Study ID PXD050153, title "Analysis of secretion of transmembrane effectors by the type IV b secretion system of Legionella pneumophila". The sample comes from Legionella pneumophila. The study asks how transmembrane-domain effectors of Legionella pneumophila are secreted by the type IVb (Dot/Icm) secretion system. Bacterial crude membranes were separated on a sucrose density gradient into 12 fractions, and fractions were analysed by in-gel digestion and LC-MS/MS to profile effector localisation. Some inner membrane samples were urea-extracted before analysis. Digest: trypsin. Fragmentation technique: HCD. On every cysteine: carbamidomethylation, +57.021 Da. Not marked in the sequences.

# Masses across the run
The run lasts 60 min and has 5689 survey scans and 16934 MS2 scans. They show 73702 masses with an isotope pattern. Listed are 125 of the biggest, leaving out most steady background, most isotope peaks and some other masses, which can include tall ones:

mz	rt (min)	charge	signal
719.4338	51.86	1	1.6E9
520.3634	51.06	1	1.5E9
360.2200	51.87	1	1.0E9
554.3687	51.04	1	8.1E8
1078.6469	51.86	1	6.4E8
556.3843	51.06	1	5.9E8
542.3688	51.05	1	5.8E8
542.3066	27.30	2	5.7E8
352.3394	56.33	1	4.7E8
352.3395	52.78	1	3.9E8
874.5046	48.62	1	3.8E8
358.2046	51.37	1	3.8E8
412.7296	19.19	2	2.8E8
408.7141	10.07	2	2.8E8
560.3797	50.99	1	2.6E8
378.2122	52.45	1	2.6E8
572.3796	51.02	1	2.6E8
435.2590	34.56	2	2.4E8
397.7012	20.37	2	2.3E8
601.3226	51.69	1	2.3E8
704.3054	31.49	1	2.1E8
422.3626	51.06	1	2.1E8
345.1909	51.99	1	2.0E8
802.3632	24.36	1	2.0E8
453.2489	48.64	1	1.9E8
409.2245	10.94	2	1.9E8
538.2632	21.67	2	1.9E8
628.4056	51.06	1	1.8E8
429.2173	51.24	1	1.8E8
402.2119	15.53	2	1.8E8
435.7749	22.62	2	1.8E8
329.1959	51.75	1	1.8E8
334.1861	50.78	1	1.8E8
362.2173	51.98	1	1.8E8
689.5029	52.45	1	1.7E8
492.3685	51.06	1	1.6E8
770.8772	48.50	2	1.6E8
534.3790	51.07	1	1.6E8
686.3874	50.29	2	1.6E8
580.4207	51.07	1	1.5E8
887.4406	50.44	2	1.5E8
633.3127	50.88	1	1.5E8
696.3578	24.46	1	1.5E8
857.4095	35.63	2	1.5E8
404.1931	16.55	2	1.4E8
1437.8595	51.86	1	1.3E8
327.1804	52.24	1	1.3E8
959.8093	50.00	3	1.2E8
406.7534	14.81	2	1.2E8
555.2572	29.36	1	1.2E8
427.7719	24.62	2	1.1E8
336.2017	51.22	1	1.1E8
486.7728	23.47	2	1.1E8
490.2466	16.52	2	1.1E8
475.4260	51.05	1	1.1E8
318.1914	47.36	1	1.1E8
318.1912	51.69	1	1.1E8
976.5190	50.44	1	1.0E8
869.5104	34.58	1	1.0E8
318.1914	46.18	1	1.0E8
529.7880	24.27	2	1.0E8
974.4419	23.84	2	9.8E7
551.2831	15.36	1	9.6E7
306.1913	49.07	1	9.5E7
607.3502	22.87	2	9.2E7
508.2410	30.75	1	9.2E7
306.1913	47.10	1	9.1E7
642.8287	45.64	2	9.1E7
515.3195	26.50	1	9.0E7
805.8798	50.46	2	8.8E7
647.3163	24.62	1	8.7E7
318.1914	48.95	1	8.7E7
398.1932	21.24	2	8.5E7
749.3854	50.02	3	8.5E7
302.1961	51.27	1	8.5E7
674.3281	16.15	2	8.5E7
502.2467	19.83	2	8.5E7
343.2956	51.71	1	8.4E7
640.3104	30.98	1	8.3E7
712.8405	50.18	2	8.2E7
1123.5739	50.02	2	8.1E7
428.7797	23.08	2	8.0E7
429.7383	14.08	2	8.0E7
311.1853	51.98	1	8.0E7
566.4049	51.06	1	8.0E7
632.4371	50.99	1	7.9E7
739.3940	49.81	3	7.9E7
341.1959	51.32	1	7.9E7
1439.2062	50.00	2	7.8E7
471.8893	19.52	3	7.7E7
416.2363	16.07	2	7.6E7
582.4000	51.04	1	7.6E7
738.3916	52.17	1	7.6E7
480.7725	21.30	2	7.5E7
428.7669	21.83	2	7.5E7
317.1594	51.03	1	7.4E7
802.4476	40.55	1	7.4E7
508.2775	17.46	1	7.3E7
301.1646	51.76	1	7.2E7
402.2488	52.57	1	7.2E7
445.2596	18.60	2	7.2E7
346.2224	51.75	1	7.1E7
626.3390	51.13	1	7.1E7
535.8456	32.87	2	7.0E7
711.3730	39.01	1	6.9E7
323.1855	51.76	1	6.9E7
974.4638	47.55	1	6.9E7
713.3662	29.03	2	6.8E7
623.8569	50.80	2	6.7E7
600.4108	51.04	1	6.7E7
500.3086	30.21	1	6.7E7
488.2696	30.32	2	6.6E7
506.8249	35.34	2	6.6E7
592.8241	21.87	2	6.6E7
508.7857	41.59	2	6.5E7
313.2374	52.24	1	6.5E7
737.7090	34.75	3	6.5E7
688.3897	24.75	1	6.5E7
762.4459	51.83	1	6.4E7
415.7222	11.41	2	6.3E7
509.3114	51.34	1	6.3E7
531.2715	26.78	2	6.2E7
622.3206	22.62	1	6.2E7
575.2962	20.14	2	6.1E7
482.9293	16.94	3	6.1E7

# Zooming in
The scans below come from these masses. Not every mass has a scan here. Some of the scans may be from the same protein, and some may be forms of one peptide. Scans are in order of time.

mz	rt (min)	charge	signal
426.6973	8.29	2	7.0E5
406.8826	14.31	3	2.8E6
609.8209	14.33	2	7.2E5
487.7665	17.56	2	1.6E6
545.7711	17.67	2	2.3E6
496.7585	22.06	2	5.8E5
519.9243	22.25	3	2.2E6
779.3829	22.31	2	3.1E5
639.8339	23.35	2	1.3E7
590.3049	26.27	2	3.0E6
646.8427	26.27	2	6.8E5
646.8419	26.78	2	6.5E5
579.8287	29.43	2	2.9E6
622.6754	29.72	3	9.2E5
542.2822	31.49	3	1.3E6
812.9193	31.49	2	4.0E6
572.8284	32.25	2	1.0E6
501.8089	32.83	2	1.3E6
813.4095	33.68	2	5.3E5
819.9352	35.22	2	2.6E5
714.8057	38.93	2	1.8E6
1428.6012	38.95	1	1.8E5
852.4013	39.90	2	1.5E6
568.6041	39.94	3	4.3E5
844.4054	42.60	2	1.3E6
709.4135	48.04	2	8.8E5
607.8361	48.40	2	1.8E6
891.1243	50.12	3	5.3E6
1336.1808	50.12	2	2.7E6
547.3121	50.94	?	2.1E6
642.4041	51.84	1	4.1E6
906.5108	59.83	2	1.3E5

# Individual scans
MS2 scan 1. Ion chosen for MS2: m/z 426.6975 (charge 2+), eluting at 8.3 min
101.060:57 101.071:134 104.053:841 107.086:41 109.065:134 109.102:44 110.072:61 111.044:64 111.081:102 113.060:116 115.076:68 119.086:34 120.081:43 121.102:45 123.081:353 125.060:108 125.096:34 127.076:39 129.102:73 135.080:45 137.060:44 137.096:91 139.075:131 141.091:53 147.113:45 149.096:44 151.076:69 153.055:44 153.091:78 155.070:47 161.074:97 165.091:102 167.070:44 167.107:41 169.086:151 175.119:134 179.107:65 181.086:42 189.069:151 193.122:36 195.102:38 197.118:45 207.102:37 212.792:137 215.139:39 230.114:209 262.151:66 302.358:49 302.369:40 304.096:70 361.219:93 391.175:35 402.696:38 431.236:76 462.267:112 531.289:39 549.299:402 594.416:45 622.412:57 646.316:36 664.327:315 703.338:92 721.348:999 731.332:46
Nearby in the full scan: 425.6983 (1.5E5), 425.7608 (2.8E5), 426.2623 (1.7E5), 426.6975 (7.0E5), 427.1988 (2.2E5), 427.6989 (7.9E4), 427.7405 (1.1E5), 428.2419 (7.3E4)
Candidate: MGDSTVSR (confident, 99%)
Annotation:
104.05 → imm. M
161.07 → a2
175.12 → y1
189.07 → b2
262.15 → y2
304.10 → b3
361.22 → y3
462.27 → y4
531.29 → y5-H2O
549.30 → y5
646.32 → y6-H2O
664.33 → y6
703.34 → y7-H2O
721.35 → y7

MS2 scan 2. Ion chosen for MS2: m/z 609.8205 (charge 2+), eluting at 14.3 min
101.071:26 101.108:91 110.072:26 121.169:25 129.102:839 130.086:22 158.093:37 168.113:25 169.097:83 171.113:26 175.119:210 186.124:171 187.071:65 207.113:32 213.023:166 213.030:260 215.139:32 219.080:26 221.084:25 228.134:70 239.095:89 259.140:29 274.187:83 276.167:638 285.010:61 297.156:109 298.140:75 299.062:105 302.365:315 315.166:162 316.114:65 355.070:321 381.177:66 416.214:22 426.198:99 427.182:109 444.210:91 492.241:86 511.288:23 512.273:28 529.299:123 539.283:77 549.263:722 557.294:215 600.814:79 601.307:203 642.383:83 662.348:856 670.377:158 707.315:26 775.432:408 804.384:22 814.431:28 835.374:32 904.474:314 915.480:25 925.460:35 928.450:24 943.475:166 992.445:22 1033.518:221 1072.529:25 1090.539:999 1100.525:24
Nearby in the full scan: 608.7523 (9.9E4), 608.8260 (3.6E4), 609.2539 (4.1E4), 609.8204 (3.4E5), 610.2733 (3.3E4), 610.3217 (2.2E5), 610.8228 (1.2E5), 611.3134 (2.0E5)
Candidate: KGEEILGSETR (confident, 99%)
Annotation:
101.11 → a1
158.09 → y1-NH3
168.11 → b2-H2O
169.10 → b2-NH3
171.11 → int. LG
175.12 → y1
186.12 → b2
187.07 → int. GE
259.14 → y2-NH3
276.17 → y2
297.16 → b3-H2O
298.14 → b3-NH3
315.17 → b3
316.11 → int. GEE
416.21 → a4
426.20 → b4-H2O
427.18 → b4-NH3
444.21 → b4
492.24 → y4
529.30 → a5
539.28 → b5-H2O
549.26 → y5
557.29 → b5
600.81 → precursor-H2O²⁺
601.31 → precursor-NH3²⁺
642.38 → a6
662.35 → y6
670.38 → b6
775.43 → y7
814.43 → b8
904.47 → y8
915.48 → a9
925.46 → b9-H2O
943.48 → b9
1033.52 → y9
1072.53 → y10-H2O
1090.54 → y10

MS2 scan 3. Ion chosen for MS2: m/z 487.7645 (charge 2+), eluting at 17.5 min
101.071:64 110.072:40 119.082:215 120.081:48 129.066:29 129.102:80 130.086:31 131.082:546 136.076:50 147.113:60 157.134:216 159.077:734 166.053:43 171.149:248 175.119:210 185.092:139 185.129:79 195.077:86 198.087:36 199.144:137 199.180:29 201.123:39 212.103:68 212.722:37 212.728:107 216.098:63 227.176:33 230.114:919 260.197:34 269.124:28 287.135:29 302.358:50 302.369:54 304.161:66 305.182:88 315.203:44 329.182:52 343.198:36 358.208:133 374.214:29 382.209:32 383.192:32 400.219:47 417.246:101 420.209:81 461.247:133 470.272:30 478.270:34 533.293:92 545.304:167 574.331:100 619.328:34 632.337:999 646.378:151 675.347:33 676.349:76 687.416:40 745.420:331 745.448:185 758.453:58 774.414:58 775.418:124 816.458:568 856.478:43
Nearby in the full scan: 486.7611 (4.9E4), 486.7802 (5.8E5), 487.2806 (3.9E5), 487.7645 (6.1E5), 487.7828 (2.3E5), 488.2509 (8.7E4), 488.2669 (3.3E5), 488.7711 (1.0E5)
Candidate: SAALSQIER (fairly confident, 90%)
Annotation:
101.07 → imm. Q
131.08 → a2
157.13 → int. AL-CO
159.08 → b2
175.12 → y1
185.13 → int. AL
198.09 → int. SQ-H2O
201.12 → int. LS
212.10 → b3-H2O
216.10 → int. SQ
230.11 → b3
287.14 → y2-NH3
304.16 → y2
315.20 → a4
329.18 → int. LSQ
343.20 → b4
400.22 → y3-NH3
417.25 → y3
545.30 → y4
632.34 → y5
745.42 → y6
816.46 → y7

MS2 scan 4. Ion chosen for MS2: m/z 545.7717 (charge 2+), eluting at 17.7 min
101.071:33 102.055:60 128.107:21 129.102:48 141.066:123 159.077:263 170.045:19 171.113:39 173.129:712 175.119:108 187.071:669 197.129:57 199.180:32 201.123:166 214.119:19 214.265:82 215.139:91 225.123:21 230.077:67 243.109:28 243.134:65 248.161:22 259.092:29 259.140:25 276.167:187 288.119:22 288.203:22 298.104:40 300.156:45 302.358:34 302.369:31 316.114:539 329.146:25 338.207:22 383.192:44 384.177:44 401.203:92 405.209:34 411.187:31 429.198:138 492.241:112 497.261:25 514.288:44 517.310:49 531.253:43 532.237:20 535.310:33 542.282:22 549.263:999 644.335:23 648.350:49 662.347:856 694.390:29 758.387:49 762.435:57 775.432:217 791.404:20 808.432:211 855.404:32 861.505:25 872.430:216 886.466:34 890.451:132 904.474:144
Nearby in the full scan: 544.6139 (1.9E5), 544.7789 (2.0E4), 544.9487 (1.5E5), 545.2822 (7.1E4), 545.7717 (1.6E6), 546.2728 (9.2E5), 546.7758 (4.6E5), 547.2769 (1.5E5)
Relative to scan 2, this peptide measures about 128.10 Da lighter. The peaks in common include that scan's y1, y2, y4, y5, y6, y7 and y8. Shifted by that mass: that scan's b3 to 187.07 (b2 here), b4 to 316.11 (b3 here), b5 to 429.20 (b4 here), b6 to 542.28 (b5 here).
Candidate: GEEILGSETR (confident, 99%)
Annotation:
102.06 → imm. E
159.08 → a2
171.11 → int. LG
175.12 → y1
187.07 → b2
215.14 → int. EI-CO
225.12 → int. EI-H2O
243.13 → int. EI
259.09 → int. EE
259.14 → y2-NH3
276.17 → y2
288.12 → a3
298.10 → b3-H2O
316.11 → b3
401.20 → a4
405.21 → y3
411.19 → b4-H2O
429.20 → b4
492.24 → y4
514.29 → a5
531.25 → y5-H2O
532.24 → y5-NH3
542.28 → b5
549.26 → y5
644.34 → y6-H2O
662.35 → y6
775.43 → y7
886.47 → y8-H2O
904.47 → y8

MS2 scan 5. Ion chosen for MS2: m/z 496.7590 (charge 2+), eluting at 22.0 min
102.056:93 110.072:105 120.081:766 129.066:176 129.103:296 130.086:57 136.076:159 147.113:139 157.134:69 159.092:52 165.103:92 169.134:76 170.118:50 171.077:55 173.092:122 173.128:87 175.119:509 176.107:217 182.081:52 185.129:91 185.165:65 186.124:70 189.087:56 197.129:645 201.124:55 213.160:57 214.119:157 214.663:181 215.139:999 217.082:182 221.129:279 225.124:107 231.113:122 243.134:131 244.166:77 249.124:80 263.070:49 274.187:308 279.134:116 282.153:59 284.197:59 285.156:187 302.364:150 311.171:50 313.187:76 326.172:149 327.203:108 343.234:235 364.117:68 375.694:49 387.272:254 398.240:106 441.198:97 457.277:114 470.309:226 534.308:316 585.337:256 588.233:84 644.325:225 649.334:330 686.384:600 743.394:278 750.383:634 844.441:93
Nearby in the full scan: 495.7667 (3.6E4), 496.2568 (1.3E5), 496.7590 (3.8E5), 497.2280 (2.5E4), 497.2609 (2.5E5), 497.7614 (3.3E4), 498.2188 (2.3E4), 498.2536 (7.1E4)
Candidate: EITDM(+15.99)LVR (confident, 99%)
Annotation:
102.06 → a1
175.12 → y1
215.14 → a2
225.12 → b2-H2O
243.13 → b2
274.19 → y2
326.17 → b3-H2O
364.12 → int. TDM(+15.99)
375.69 → y6²⁺
387.27 → y3
441.20 → b4-H2O
470.31 → y4-CH4SO
534.31 → y4
585.34 → y5-CH4SO
588.23 → b5-H2O
649.33 → y5
686.38 → y6-CH4SO
750.38 → y6

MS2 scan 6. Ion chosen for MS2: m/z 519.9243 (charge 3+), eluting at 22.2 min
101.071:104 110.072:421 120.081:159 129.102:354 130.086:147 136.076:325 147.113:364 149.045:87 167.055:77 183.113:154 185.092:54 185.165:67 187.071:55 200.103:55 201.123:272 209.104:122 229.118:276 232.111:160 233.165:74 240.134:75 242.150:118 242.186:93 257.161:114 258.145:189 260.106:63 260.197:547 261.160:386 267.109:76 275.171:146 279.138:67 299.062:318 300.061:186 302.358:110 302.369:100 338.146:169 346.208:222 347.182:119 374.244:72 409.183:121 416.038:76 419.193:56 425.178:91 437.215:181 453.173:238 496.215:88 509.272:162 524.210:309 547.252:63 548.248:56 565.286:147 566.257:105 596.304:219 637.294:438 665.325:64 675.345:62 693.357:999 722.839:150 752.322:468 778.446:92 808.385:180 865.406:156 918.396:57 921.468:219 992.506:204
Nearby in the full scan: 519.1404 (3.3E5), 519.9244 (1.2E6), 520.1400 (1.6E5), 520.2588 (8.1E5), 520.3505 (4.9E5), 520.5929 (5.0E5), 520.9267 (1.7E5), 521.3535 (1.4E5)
Candidate: IDAEHALDPSYAQK (confident, 99%)
Annotation:
101.07 → imm. Q
110.07 → imm. H
129.10 → y1-H2O
130.09 → y1-NH3
136.08 → imm. Y
147.11 → y1
185.09 → int. PS
187.07 → int. DA
200.10 → int. AQ
201.12 → a2
209.10 → int. HA
229.12 → b2
257.16 → y2-H2O
258.15 → y2-NH3
267.11 → int. EH
275.17 → y2
338.15 → int. AEH
346.21 → y3
347.18 → y6²⁺
409.18 → int. AEHA
419.19 → int. PSYA
437.22 → int. HALD
453.17 → int. DAEH
509.27 → y4
547.25 → int. PSYAQ
548.25 → b5-H2O
565.29 → y10²⁺
566.26 → b5
596.30 → y5
637.29 → b6
665.33 → y12²⁺
675.35 → y6-H2O
693.36 → y6
722.84 → y13²⁺
808.39 → y7
865.41 → b8
921.47 → y8
992.51 → y9

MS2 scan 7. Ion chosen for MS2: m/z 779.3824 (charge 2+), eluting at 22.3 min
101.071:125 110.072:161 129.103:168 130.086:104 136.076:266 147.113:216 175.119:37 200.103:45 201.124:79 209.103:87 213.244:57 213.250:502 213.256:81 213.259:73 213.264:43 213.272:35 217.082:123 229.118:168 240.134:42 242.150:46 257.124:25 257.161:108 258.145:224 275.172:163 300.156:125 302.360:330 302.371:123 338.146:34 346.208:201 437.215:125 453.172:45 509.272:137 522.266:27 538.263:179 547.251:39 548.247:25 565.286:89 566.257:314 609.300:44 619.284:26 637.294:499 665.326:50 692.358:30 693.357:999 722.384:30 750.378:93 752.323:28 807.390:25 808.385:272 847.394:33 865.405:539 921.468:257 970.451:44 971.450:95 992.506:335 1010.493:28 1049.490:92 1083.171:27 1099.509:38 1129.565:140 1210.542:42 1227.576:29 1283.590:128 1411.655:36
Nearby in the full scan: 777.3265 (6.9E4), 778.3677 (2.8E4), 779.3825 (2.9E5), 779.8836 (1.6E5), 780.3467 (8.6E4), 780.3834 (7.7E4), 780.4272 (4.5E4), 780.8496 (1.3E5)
The same neutral mass as scan 6, in a different charge state and at about the same time. The peaks in common include scan 6's y3, y4, y6, y7, y8, y9, y10²⁺ and y12²⁺.
Candidate: IDAEHALDPSYAQK (confident, 99%)
Annotation:
101.07 → imm. Q
110.07 → imm. H
129.10 → y1-H2O
130.09 → y1-NH3
136.08 → imm. Y
147.11 → y1
200.10 → int. AQ
201.12 → a2
209.10 → int. HA
229.12 → b2
257.16 → y2-H2O
258.15 → y2-NH3
275.17 → y2
300.16 → b3
338.15 → int. AEH
346.21 → y3
437.22 → int. HALD
453.17 → int. DAEH
509.27 → y4
538.26 → a5
547.25 → int. PSYAQ
548.25 → b5-H2O
565.29 → y10²⁺
566.26 → b5
609.30 → a6
619.28 → b6-H2O
637.29 → b6
665.33 → y12²⁺
693.36 → y6
722.38 → a7
750.38 → b7
808.39 → y7
847.39 → b8-H2O
865.41 → b8
921.47 → y8
992.51 → y9
1049.49 → b10
1129.57 → y10
1283.59 → b12
1411.66 → b13

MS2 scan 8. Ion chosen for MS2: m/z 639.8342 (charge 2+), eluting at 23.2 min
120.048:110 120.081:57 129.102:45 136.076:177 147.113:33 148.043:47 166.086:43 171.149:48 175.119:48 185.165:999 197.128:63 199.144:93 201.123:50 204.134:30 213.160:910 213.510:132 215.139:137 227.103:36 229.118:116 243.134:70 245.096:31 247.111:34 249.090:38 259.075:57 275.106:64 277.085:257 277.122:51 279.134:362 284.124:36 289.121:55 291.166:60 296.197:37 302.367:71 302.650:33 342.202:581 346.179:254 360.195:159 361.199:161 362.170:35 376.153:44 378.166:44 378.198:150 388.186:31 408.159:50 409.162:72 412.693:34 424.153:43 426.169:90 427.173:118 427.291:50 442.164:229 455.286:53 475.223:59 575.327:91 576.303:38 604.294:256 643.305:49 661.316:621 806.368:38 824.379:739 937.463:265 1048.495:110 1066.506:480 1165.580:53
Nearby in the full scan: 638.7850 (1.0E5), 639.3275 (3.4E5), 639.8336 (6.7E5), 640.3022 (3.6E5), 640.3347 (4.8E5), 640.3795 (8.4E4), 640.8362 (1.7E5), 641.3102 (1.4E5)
Candidate: IVEIYGPESSGK (confident, 99%)
Annotation:
129.10 → y1-H2O
136.08 → imm. Y
147.11 → y1
185.17 → a2
201.12 → int. VE-CO
204.13 → y2
213.16 → b2
215.14 → int. EI-CO
227.10 → int. PE
229.12 → int. VE
243.13 → int. EI
284.12 → int. GPE
291.17 → y3
302.65 → y6²⁺
342.20 → b3
378.20 → y4
412.69 → y8²⁺
427.29 → a4
455.29 → b4
604.29 → y6
643.31 → y7-H2O
661.32 → y7
806.37 → y8-H2O
824.38 → y8
937.46 → y9
1048.50 → y10-H2O
1066.51 → y10
1165.58 → y11

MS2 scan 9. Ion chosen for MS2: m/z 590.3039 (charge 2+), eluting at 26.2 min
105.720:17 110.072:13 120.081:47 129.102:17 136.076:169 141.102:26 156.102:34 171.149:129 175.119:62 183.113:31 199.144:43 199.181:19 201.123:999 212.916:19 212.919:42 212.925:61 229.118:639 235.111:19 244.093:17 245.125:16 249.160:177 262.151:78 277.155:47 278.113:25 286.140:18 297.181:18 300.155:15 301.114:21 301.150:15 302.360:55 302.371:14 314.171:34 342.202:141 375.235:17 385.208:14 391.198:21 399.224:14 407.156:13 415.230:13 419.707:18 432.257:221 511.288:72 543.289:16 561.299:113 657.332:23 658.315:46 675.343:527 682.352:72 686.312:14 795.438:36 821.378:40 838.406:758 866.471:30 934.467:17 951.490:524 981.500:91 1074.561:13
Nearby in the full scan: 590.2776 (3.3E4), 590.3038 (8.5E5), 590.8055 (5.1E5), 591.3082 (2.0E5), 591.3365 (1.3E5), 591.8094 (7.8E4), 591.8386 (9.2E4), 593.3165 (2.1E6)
Candidate: DILYNEGISR (confident, 99%)
Annotation:
136.08 → imm. Y
175.12 → y1
201.12 → a2
229.12 → b2
244.09 → int. NE
245.13 → y2-NH3
249.16 → int. LY-CO
262.15 → y2
277.16 → int. LY
278.11 → int. YN
300.16 → int. EGI
301.11 → int. NEG
342.20 → b3
375.24 → y3
391.20 → int. LYN
407.16 → int. YNE
415.23 → y4-NH3
419.71 → y7²⁺
432.26 → y4
543.29 → y5-H2O
561.30 → y5
657.33 → y6-H2O
658.32 → y6-NH3
675.34 → y6
821.38 → y7-NH3
838.41 → y7
934.47 → y8-NH3
951.49 → y8

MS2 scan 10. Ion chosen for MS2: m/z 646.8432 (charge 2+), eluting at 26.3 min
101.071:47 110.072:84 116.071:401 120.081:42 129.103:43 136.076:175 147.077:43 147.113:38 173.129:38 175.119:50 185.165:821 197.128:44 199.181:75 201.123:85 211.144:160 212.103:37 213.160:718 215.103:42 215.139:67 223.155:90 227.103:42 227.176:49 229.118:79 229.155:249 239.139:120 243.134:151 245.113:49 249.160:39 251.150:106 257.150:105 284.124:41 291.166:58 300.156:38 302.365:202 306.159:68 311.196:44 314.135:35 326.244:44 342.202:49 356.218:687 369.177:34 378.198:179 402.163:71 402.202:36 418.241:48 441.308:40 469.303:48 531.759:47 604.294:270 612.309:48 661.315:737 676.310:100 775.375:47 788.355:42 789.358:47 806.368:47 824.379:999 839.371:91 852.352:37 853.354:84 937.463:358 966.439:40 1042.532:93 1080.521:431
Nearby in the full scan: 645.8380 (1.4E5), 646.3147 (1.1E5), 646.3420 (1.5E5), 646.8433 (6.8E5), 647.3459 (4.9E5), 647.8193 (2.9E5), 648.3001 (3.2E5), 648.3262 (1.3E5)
Relative to scan 8, the neutral mass is about 14.02 Da heavier. Shared peaks include scan 8's b2, y1, y3, y4, y6, y7, y8 and y9. Shifted by that mass: that scan's b3 to 356.22, b4 to 469.30, y10 to 1080.52.
Candidate: IVE(+14.02)IYGPESSGK (fairly confident, 90%)
Annotation:
129.10 → y1-H2O
136.08 → imm. Y
147.11 → y1
185.17 → a2
213.16 → b2
215.14 → int. VE(+14.02)-CO
227.10 → int. PE
229.16 → int. E(+14.02)I-CO
239.14 → int. E(+14.02)I-H2O
243.13 → int. VE(+14.02)
257.15 → int. E(+14.02)I
284.12 → int. GPE
291.17 → y3
314.14 → int. PES
356.22 → b3
378.20 → y4
441.31 → a4
469.30 → b4
531.76 → y10-H2O²⁺
604.29 → y6
661.32 → y7
806.37 → y8-H2O
824.38 → y8
937.46 → y9
1080.52 → y10

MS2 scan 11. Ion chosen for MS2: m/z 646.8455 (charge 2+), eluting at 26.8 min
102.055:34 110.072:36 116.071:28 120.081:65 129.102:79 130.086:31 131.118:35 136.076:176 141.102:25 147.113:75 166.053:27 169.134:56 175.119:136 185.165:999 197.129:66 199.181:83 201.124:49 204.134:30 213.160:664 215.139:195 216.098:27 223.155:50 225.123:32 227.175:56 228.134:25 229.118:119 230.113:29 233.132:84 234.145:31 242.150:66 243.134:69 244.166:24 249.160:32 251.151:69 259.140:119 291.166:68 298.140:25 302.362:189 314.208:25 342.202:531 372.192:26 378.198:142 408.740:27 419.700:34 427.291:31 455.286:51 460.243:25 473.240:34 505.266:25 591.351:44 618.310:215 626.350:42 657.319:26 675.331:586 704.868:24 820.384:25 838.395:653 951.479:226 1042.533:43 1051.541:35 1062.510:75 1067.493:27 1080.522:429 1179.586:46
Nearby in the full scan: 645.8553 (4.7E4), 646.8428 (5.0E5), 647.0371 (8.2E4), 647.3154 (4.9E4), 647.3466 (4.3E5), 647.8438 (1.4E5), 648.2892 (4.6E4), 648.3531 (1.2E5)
The same precursor as scan 10. A modification may sit on another residue here, which would move the fragments between the two sites. The peaks in common include that scan's b2, y1, y3, y4 and y10.
Candidate: IVEIYGPE(+14.02)SSGK (fairly confident, 90%)
Annotation:
102.06 → imm. E
129.10 → y1-H2O
130.09 → y1-NH3
136.08 → imm. Y
147.11 → y1
185.17 → a2
201.12 → int. VE-CO
204.13 → y2
213.16 → b2
215.14 → int. EI-CO
225.12 → int. EI-H2O
229.12 → int. VE
243.13 → int. EI
291.17 → y3
298.14 → int. GPE(+14.02)
314.21 → a3
342.20 → b3
378.20 → y4
419.70 → y8²⁺
427.29 → a4
455.29 → b4
505.27 → int. VEIY
618.31 → y6
657.32 → y7-H2O
675.33 → y7
820.38 → y8-H2O
838.40 → y8
951.48 → y9
1062.51 → y10-H2O
1080.52 → y10
1179.59 → y11

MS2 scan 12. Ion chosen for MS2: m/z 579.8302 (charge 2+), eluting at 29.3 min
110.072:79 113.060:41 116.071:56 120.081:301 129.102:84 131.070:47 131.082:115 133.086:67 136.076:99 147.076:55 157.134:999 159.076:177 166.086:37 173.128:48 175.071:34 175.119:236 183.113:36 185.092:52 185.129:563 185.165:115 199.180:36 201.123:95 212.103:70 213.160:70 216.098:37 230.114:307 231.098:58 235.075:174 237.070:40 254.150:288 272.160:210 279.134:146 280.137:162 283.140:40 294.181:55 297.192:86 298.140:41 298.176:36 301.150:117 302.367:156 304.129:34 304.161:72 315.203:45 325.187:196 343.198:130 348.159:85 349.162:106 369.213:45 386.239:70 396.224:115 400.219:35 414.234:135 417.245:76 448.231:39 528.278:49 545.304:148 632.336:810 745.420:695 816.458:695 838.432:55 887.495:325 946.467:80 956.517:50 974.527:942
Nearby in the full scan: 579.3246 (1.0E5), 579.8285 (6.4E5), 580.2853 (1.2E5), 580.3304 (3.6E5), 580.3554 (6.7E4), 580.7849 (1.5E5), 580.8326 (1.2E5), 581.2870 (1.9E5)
Against scan 3, the neutral mass is about 184.13 Da heavier. The peaks in common include scan 3's y1, y2, y3, y4, y5, y6 and y7. Moved by the same mass: that scan's b3 to 414.23 (b5 here).
Candidate: ALSAALSQIER (confident, 99%)
Annotation:
131.08 → int. SA-CO
157.13 → a2
159.08 → int. SA
173.13 → int. LS-CO
175.12 → y1
183.11 → int. LS-H2O
185.13 → b2
201.12 → int. LS
212.10 → int. SAA-H2O
216.10 → int. SQ
230.11 → int. SAA
254.15 → b3-H2O
272.16 → b3
304.16 → y2
315.20 → a4
325.19 → b4-H2O
343.20 → b4
386.24 → a5
396.22 → b5-H2O
400.22 → y3-NH3
414.23 → b5
417.25 → y3
528.28 → y4-NH3
545.30 → y4
632.34 → y5
745.42 → y6
816.46 → y7
887.50 → y8
956.52 → y9-H2O
974.53 → y9

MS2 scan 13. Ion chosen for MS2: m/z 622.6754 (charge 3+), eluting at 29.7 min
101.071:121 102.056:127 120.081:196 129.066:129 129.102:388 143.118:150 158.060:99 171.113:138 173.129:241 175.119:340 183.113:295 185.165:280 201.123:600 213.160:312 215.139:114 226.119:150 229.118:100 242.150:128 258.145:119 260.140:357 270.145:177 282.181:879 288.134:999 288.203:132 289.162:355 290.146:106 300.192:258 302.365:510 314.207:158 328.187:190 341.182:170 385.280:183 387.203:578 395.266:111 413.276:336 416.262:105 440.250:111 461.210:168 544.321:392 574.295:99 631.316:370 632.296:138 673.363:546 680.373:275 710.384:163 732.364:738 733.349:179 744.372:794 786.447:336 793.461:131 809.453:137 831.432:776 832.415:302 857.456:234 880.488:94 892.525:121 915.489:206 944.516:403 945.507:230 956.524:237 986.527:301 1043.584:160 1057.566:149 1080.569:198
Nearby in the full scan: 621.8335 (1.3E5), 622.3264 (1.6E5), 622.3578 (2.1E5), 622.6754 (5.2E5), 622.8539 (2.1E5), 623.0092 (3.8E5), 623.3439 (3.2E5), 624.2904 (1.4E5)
Candidate: LKENPQVAAELEQQIR (confident, 99%)
Annotation:
101.07 → imm. Q
102.06 → imm. E
175.12 → y1
288.20 → y2
416.26 → y3
544.32 → y4
673.36 → y5
710.38 → b6
786.45 → y6
809.45 → b7
880.49 → b8
915.49 → y7
986.53 → y8
1057.57 → y9
1080.57 → b10

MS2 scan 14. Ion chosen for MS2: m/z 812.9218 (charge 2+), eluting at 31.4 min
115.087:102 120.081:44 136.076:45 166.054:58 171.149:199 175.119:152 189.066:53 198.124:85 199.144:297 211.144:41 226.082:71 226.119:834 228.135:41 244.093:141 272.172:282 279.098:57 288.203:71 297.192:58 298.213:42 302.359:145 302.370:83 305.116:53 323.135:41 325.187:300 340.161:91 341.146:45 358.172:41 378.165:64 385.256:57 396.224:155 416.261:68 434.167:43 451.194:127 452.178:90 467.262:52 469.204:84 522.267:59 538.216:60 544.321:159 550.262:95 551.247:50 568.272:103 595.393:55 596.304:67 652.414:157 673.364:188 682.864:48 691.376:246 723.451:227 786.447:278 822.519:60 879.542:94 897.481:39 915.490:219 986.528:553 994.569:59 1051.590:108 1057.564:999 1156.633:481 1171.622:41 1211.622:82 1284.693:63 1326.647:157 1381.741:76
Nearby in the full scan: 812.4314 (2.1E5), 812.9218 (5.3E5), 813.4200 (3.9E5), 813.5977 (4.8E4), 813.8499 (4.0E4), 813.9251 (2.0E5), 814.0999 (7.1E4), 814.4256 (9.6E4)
Compared with scan 13, this peptide measures about 241.18 Da lighter. Shared peaks include that scan's y2, y3, y4, y5, y6, y7, y8 and y9. Moved by the same mass: scan 13's b6 to 469.20 (b4 here), b7 to 568.27 (b5 here).
Candidate: ENPQVAAELEQQIR (confident, 99%)
Annotation:
175.12 → y1
198.12 → int. PQ-CO
226.08 → b2-H2O
226.12 → int. PQ
228.14 → int. QV
244.09 → b2
288.20 → y2
323.14 → b3-H2O
325.19 → int. PQV
340.16 → int. NPQ
341.15 → b3
396.22 → int. PQVA
416.26 → y3
451.19 → b4-H2O
452.18 → b4-NH3
467.26 → int. PQVAA
469.20 → b4
544.32 → y4
550.26 → b5-H2O
551.25 → b5-NH3
568.27 → b5
596.30 → int. PQVAAE
673.36 → y5
682.86 → y12-NH3²⁺
691.38 → y12²⁺
786.45 → y6
897.48 → y7-H2O
915.49 → y7
986.53 → y8
1057.56 → y9
1156.63 → y10
1284.69 → y11
1381.74 → y12

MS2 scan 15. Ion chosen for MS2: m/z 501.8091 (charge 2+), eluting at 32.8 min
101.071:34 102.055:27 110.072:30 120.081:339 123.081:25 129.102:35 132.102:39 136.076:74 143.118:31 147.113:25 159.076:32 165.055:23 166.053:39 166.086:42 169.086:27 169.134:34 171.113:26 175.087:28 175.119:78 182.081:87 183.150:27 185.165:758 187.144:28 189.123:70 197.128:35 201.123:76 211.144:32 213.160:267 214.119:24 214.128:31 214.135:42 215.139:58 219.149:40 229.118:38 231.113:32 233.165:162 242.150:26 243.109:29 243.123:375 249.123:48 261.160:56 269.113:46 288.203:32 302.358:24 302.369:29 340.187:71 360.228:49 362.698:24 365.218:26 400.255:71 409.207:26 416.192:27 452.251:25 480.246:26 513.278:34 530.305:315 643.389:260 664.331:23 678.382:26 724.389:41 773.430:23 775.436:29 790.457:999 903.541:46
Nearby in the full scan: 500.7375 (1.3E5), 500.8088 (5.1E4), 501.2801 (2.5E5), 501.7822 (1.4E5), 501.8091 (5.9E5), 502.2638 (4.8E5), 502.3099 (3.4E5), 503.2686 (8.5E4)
Candidate: VIFINQIR (confident, 99%)
Annotation:
101.07 → imm. Q
120.08 → imm. F
175.12 → y1
185.17 → a2
213.16 → b2
233.17 → int. IF-CO
242.15 → int. QI
243.11 → int. NQ
261.16 → int. IF
288.20 → y2
360.23 → b3
513.28 → y4-NH3
530.31 → y4
643.39 → y5
773.43 → y6-NH3
790.46 → y6
903.54 → y7

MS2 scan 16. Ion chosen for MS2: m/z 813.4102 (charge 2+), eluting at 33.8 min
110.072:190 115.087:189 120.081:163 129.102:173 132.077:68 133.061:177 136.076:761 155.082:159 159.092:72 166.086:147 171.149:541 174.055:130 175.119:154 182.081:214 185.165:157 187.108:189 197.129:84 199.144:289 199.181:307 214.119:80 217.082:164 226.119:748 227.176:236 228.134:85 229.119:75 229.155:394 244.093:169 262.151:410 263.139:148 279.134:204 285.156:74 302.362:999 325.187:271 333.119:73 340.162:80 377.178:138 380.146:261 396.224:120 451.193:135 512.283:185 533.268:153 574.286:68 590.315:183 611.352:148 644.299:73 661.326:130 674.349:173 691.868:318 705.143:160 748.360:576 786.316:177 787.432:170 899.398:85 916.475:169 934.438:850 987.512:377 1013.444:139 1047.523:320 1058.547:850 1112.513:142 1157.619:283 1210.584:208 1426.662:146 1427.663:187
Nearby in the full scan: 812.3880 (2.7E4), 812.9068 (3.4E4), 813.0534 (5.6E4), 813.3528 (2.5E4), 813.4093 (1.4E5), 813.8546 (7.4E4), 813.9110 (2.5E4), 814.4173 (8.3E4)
Candidate: ENPQVAAELEQ(+0.98)QIR (tentative, 50%) or ENPQVAAELEQQ(+0.98)IR (tentative, 45%)
Annotation for the leading candidate:
175.12 → y1
244.09 → b2
451.19 → b4-H2O
674.35 → y5
691.87 → y12²⁺
787.43 → y6
916.48 → y7
987.51 → y8
1058.55 → y9
1157.62 → y10
Probably co-isolated: VVSEYLWSQGVDSR [z=2] - b2 199.14, y2 262.15, y3 377.18, y5 533.27, y6 661.33, y7 748.36, y8 934.44, y9 1047.52, y10 1210.58, y12 1426.66

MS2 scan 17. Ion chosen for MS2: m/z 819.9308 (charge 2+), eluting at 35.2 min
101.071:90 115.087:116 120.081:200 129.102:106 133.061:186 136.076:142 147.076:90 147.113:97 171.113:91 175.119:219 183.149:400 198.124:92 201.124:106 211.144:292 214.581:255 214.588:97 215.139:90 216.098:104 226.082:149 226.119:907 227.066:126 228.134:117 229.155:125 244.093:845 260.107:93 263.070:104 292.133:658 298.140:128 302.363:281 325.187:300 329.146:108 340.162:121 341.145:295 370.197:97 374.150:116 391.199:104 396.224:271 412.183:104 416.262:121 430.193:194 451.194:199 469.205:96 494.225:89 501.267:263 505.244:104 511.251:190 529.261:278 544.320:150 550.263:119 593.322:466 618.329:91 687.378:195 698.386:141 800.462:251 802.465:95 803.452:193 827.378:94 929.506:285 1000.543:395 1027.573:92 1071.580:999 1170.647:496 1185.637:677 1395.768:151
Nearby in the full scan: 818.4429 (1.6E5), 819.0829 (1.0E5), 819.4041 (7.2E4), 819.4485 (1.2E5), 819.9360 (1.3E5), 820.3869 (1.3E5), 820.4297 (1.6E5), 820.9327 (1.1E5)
Relative to scan 14, this peptide measures about 14.02 Da heavier. The peaks in common include that scan's b2, b3, b4, y1, y3 and y4. Moved by the same mass: that scan's y5 to 687.38, y6 to 800.46, y7 to 929.51, y8 to 1000.54, y9 to 1071.58.
Candidate: ENPQVAAELE(+14.02)QQIR (fairly confident, 90%)
Annotation:
101.07 → imm. Q
175.12 → y1
216.10 → a2
226.08 → b2-H2O
227.07 → b2-NH3
244.09 → b2
325.19 → int. PQV
340.16 → int. NPQ
341.15 → b3
396.22 → int. PQVA
416.26 → y3
451.19 → b4-H2O
469.21 → b4
544.32 → y4
550.26 → b5-H2O
687.38 → y5
698.39 → y12²⁺
800.46 → y6
929.51 → y7
1000.54 → y8
1071.58 → y9
1170.65 → y10
1395.77 → y12

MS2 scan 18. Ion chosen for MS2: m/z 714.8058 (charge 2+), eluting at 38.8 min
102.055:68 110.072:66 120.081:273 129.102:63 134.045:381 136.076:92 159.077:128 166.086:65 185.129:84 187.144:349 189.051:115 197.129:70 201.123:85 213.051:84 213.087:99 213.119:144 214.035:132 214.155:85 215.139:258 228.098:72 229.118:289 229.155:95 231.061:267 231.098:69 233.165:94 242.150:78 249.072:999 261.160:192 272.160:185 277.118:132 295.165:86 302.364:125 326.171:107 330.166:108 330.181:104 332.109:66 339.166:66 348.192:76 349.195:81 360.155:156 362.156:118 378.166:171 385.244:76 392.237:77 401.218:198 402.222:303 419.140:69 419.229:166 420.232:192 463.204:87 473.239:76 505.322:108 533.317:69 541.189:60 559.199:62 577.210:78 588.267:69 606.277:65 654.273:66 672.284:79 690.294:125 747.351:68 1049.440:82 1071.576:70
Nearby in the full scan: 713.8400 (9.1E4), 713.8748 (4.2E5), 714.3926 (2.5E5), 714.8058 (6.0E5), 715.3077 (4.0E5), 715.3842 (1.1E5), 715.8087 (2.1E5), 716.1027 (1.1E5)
Candidate: ASSSEDLFETIDD (confident, 99%)
Annotation:
102.06 → imm. E
120.08 → imm. F
134.05 → y1
159.08 → b2
228.10 → b3-H2O
231.06 → y2-H2O
249.07 → y2
330.17 → int. TID
332.11 → int. SED
360.16 → int. FET-H2O
362.16 → y3
378.17 → int. FET
419.14 → int. SSED
463.20 → y4
559.20 → b6-H2O
577.21 → b6
672.28 → b7-H2O
690.29 → b7
1049.44 → b10-H2O

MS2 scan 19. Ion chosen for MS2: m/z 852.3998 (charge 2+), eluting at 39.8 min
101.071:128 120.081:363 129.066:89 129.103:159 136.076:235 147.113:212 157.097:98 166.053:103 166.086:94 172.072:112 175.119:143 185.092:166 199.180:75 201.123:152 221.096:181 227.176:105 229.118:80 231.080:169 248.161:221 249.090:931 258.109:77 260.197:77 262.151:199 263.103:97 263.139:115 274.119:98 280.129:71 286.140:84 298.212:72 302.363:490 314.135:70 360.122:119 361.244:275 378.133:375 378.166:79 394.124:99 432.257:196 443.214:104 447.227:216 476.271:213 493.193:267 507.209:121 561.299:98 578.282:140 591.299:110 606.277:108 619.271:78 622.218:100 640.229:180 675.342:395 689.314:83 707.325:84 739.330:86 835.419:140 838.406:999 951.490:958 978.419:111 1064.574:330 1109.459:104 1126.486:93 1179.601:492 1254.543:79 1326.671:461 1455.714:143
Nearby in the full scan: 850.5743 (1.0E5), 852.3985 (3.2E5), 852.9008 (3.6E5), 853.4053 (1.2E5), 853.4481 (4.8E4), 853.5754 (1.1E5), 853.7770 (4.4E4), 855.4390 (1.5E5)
Relative to scan 9, the neutral mass is about 524.19 Da heavier. Recurring here: that scan's y1, y2, y4, y5, y6, y7 and y8.
Candidate: M(+15.99)TEFDILYNEGISR (confident, 99%)
Annotation:
120.08 → imm. F
136.08 → imm. Y
175.12 → y1
185.09 → b2-CH4SO
199.18 → int. IL-CO
201.12 → int. IS
221.10 → a2
227.18 → int. IL
229.12 → int. DI
231.08 → b2-H2O
249.09 → b2
262.15 → y2
263.10 → int. FD
314.14 → b3-CH4SO
360.12 → b3-H2O
378.13 → b3
378.17 → int. TEF
432.26 → y4
493.19 → int. TEFD
561.30 → y5
622.22 → b5-H2O
640.23 → b5
675.34 → y6
689.31 → b6-CH4SO
838.41 → y7
951.49 → y8
1064.57 → y9
1126.49 → b9-NH3
1179.60 → y10
1254.54 → b10-H2O
1326.67 → y11
1455.71 → y12

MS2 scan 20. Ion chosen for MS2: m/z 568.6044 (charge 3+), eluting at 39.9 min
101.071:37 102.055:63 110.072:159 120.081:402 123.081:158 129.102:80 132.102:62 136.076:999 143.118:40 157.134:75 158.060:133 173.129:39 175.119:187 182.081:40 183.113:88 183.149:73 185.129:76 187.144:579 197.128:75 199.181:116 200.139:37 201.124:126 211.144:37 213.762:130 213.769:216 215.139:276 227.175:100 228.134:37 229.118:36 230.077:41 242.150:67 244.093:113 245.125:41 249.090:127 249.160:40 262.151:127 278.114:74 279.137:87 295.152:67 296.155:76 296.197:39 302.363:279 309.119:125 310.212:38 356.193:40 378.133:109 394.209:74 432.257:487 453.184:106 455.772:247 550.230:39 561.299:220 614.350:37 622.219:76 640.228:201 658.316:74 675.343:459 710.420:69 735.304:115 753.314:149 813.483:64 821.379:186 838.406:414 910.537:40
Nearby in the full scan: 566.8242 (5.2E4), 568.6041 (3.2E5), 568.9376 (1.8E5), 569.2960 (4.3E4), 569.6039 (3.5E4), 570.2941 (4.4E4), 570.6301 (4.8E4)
Same neutral mass as scan 19, in a different charge state and at about the same time. The peaks in common include that scan's b3, b5, y1, y2, y4, y5, y6 and y7.
Candidate: M(+15.99)TEFDILYNEGISR (confident, 99%)
Annotation:
102.06 → imm. E
120.08 → imm. F
136.08 → imm. Y
173.13 → int. IS-CO
175.12 → y1
183.11 → int. IS-H2O
199.18 → int. IL-CO
201.12 → int. IS
227.18 → int. IL
229.12 → int. DI
244.09 → int. NE
245.13 → y2-NH3
249.09 → b2
262.15 → y2
278.11 → int. YN
378.13 → b3
432.26 → y4
561.30 → y5
622.22 → b5-H2O
640.23 → b5
658.32 → y6-NH3
675.34 → y6
735.30 → b6-H2O
753.31 → b6
821.38 → y7-NH3
838.41 → y7

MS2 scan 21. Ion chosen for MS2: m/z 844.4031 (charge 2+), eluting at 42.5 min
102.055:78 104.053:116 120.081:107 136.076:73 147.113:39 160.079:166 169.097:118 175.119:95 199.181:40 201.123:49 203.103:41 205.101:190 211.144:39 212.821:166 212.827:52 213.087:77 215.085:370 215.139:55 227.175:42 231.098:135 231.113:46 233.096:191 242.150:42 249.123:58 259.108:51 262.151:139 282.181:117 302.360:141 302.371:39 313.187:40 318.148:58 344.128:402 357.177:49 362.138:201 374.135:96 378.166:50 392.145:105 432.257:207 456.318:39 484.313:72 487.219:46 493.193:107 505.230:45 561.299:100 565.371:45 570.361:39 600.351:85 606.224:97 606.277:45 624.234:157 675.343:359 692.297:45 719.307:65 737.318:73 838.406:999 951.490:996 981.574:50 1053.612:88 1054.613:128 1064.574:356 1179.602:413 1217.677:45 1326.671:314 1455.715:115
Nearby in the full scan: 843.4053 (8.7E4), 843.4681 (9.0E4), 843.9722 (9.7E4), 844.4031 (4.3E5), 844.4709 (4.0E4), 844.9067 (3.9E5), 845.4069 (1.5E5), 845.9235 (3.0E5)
Compared with scan 19, the neutral mass is about 15.99 Da lighter. Shared peaks include that scan's y5, y6, y7, y8, y9, y10, y11 and y12. Shifted by that mass: scan 19's b2 to 233.10, b3 to 362.14, b5 to 624.23.
Candidate: MTEFDILYNEGISR (confident, 99%)
Annotation:
102.06 → imm. E
104.05 → imm. M
120.08 → imm. F
136.08 → imm. Y
175.12 → y1
199.18 → int. IL-CO
201.12 → int. IS
203.10 → int. TE-CO
205.10 → a2
213.09 → int. TE-H2O
215.09 → b2-H2O
227.18 → int. IL
231.10 → int. TE
233.10 → b2
262.15 → y2
344.13 → b3-H2O
362.14 → b3
374.14 → int. EFD-H2O
378.17 → int. TEF
392.15 → int. EFD
432.26 → y4
493.19 → int. TEFD
505.23 → int. EFDI
561.30 → y5
606.22 → b5-H2O
624.23 → b5
675.34 → y6
719.31 → b6-H2O
737.32 → b6
838.41 → y7
951.49 → y8
1064.57 → y9
1179.60 → y10
1326.67 → y11
1455.72 → y12

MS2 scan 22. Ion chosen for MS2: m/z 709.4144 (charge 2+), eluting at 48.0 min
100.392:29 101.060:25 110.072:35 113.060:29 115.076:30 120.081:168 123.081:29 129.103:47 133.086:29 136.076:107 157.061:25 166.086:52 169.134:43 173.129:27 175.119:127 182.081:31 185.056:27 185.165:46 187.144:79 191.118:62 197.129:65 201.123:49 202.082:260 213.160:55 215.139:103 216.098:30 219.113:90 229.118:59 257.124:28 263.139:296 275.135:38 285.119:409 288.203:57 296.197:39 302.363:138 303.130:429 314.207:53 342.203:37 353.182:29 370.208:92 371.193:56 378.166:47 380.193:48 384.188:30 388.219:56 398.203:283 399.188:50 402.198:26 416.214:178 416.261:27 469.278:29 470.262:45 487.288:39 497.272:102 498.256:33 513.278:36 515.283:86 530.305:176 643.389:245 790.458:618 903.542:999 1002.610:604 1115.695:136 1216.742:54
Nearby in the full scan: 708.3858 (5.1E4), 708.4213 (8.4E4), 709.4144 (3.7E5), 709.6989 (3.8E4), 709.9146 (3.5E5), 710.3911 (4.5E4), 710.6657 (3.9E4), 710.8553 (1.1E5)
Against scan 15, the neutral mass is about 415.21 Da heavier. The peaks in common include scan 15's y1, y2, y4, y5, y6 and y7.
Candidate: SNTLVIFINQIR (confident, 99%)
Annotation:
120.08 → imm. F
175.12 → y1
185.06 → b2-NH3
185.17 → int. LV-CO
187.14 → int. TL-CO
197.13 → int. TL-H2O
202.08 → b2
213.16 → int. LV
215.14 → int. TL
216.10 → int. NT
275.14 → a3
285.12 → b3-H2O
288.20 → y2
296.20 → int. TLV-H2O
303.13 → b3
314.21 → int. TLV
388.22 → a4
398.20 → b4-H2O
399.19 → b4-NH3
416.21 → b4
416.26 → y3
469.28 → int. INQI
487.29 → a5
497.27 → b5-H2O
498.26 → b5-NH3
513.28 → y4-NH3
515.28 → b5
530.31 → y4
643.39 → y5
790.46 → y6
903.54 → y7
1002.61 → y8
1115.70 → y9
1216.74 → y10

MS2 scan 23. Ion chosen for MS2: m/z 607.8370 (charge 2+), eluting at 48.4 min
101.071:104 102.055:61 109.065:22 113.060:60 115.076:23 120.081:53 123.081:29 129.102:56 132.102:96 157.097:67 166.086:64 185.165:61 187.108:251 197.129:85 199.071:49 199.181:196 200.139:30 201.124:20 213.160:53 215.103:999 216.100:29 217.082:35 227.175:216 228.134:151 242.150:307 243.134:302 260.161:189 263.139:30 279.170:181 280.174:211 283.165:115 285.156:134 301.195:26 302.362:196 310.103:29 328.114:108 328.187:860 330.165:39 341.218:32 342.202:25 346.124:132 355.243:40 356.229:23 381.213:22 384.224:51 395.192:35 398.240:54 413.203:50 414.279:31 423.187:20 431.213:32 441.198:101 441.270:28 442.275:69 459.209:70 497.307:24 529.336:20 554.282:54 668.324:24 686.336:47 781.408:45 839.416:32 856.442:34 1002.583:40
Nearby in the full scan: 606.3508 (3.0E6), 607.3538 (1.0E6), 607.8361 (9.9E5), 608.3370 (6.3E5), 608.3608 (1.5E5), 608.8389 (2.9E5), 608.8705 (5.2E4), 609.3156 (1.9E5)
Candidate: ESEIINLGVQL (confident, 99%)
Annotation:
101.07 → imm. Q
102.06 → a1
132.10 → y1
199.07 → b2-H2O
217.08 → b2
242.15 → y2-H2O
243.13 → y2-NH3
260.16 → y2
285.16 → int. NLG
328.11 → b3-H2O
330.17 → int. SEI
341.22 → y3-H2O
342.20 → y3-NH3
346.12 → b3
384.22 → int. NLGV
398.24 → y4-H2O
431.21 → a4
441.20 → b4-H2O
459.21 → b4
529.34 → y5
554.28 → b5-H2O
668.32 → b6-H2O
686.34 → b6
781.41 → b7-H2O
839.42 → b8-NH3
856.44 → b8

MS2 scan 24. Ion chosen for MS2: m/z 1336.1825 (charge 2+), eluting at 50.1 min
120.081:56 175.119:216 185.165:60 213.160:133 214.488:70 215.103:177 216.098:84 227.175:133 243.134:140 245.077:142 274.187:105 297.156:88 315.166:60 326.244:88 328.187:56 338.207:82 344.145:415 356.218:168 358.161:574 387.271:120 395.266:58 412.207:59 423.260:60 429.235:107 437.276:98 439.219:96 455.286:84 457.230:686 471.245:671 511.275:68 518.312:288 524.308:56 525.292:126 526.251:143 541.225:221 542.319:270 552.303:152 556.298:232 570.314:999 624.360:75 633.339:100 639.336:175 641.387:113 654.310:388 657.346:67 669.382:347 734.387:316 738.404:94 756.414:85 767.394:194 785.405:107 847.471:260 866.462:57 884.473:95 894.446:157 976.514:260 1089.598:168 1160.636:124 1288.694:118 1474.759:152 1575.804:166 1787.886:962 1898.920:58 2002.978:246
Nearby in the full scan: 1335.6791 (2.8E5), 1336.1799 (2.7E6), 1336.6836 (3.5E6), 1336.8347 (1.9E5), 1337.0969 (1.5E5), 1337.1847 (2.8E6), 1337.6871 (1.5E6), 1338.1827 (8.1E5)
Against scan 5, the neutral mass is about 1678.85 Da heavier. Shared peaks include that scan's y1, y2 and y3.
Candidate: VDELLVSQPDTGEQALEITDMLVR (confident, 99%)
Annotation:
175.12 → y1
185.17 → int. LV-CO
213.16 → int. LV
215.10 → b2
216.10 → int. SQ
227.18 → int. LL
243.13 → int. EL
245.08 → int. DE
274.19 → y2
297.16 → int. VSQ-H2O
315.17 → int. VSQ
326.24 → int. LLV
338.21 → int. ELL-H2O
344.15 → b3
356.22 → int. ELL
358.16 → int. DEL
387.27 → y3
429.24 → a4
439.22 → b4-H2O
455.29 → int. ELLV
457.23 → b4
471.25 → int. DELL
518.31 → y4
542.32 → a5
552.30 → b5-H2O
570.31 → b5
633.34 → y5
641.39 → a6
669.38 → b6
734.39 → y6
738.40 → b7-H2O
756.41 → b7
847.47 → y7
866.46 → b8-H2O
884.47 → b8
894.45 → y16²⁺
976.51 → y8
1089.60 → y9
1160.64 → y10
1288.69 → y11
1474.76 → y13
1575.80 → y14
1787.89 → y16
1898.92 → y17-NH3
2002.98 → y18

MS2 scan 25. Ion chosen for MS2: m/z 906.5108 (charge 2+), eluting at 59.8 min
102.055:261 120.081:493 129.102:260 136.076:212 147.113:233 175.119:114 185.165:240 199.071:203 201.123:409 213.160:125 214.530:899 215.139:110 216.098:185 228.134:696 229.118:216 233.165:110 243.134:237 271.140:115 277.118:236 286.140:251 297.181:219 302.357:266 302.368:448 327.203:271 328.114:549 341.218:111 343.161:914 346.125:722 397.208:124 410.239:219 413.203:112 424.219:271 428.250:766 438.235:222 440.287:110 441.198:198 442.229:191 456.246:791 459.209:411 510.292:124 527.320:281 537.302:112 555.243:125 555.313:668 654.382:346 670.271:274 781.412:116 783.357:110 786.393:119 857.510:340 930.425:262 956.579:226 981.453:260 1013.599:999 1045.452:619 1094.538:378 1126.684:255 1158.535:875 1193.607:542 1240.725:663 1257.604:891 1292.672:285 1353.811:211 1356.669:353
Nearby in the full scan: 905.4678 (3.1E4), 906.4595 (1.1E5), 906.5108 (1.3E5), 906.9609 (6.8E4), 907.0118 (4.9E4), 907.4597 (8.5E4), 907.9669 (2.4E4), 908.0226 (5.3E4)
Relative to scan 23, the neutral mass is about 597.35 Da heavier. Recurring here: scan 23's b3 and b4. Shifted by that mass: scan 23's y2 to 857.51 (y7 here), y5 to 1126.68 (y10 here).
Candidate: ESEIINLGVQLNLIEK (confident, 99%)
Annotation:
102.06 → a1
129.10 → y1-H2O
147.11 → y1
199.07 → b2-H2O
328.11 → b3-H2O
341.22 → int. IIN
346.13 → b3
441.20 → b4-H2O
459.21 → b4
781.41 → b7-H2O
857.51 → y7
956.58 → y8
1013.60 → y9
1126.68 → y10
1240.73 → y11
1353.81 → y12
Probably co-isolated: DLGGLVVIDFIDM(+15.99)SSSK [z=2] - b2 229.12, b3 286.14, b4 343.16, b5 456.25, y5 555.24, b6 555.31, b7 654.38, y6 670.27, y7 783.36, y8 930.43, y9 1045.45, y10 1158.54, y11 1257.60, y12 1356.67

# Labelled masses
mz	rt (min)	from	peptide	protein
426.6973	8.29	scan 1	MGDSTVSR	recA
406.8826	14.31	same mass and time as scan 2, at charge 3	KGEEILGSETR	recA
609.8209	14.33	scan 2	KGEEILGSETR	recA
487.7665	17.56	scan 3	SAALSQIER	recA
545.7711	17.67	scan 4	GEEILGSETR	recA
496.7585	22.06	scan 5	EITDM(+15.99)LVR	recA
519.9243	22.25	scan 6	IDAEHALDPSYAQK	recA
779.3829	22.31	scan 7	IDAEHALDPSYAQK	recA
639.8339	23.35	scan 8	IVEIYGPESSGK	recA
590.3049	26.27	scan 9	DILYNEGISR	recA
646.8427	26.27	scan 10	IVE(+14.02)IYGPESSGK	recA
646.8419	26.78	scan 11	IVEIYGPE(+14.02)SSGK	recA
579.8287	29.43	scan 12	ALSAALSQIER	recA
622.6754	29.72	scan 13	LKENPQVAAELEQQIR	recA
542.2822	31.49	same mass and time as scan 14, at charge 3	ENPQVAAELEQQIR	recA
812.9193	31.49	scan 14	ENPQVAAELEQQIR	recA
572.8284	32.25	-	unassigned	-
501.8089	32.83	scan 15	VIFINQIR	recA
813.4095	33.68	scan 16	ENPQVAAELEQ(+0.98)QIR (site uncertain)	recA
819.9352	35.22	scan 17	ENPQVAAELE(+14.02)QQIR	recA
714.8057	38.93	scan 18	ASSSEDLFETIDD	recA
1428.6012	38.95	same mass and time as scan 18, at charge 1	ASSSEDLFETIDD	recA
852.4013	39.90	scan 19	M(+15.99)TEFDILYNEGISR	recA
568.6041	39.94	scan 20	M(+15.99)TEFDILYNEGISR	recA
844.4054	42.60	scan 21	MTEFDILYNEGISR	recA
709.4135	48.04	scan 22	SNTLVIFINQIR	recA
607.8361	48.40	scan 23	ESEIINLGVQL	recA
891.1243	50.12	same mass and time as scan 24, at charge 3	VDELLVSQPDTGEQALEITDMLVR	recA
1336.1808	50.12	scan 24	VDELLVSQPDTGEQALEITDMLVR	recA
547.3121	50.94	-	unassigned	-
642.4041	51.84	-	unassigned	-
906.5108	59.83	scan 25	ESEIINLGVQLNLIEK	recA

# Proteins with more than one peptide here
- Scans 1, 2, 3, 4, 5, 6, 7, 8, 9, 10, 11, 12, 13, 14, 15, 16, 17, 18, 19, 20, 21, 22, 23, 24 and 25: 18 peptides of Protein RecA (recA, Q5ZUJ7). These scans cover residues 8-18, 28-35, 61-72, 93-106, 111-134, 185-196, 233-243, 257-286, 309-324 and 336-348 of its 348 residues.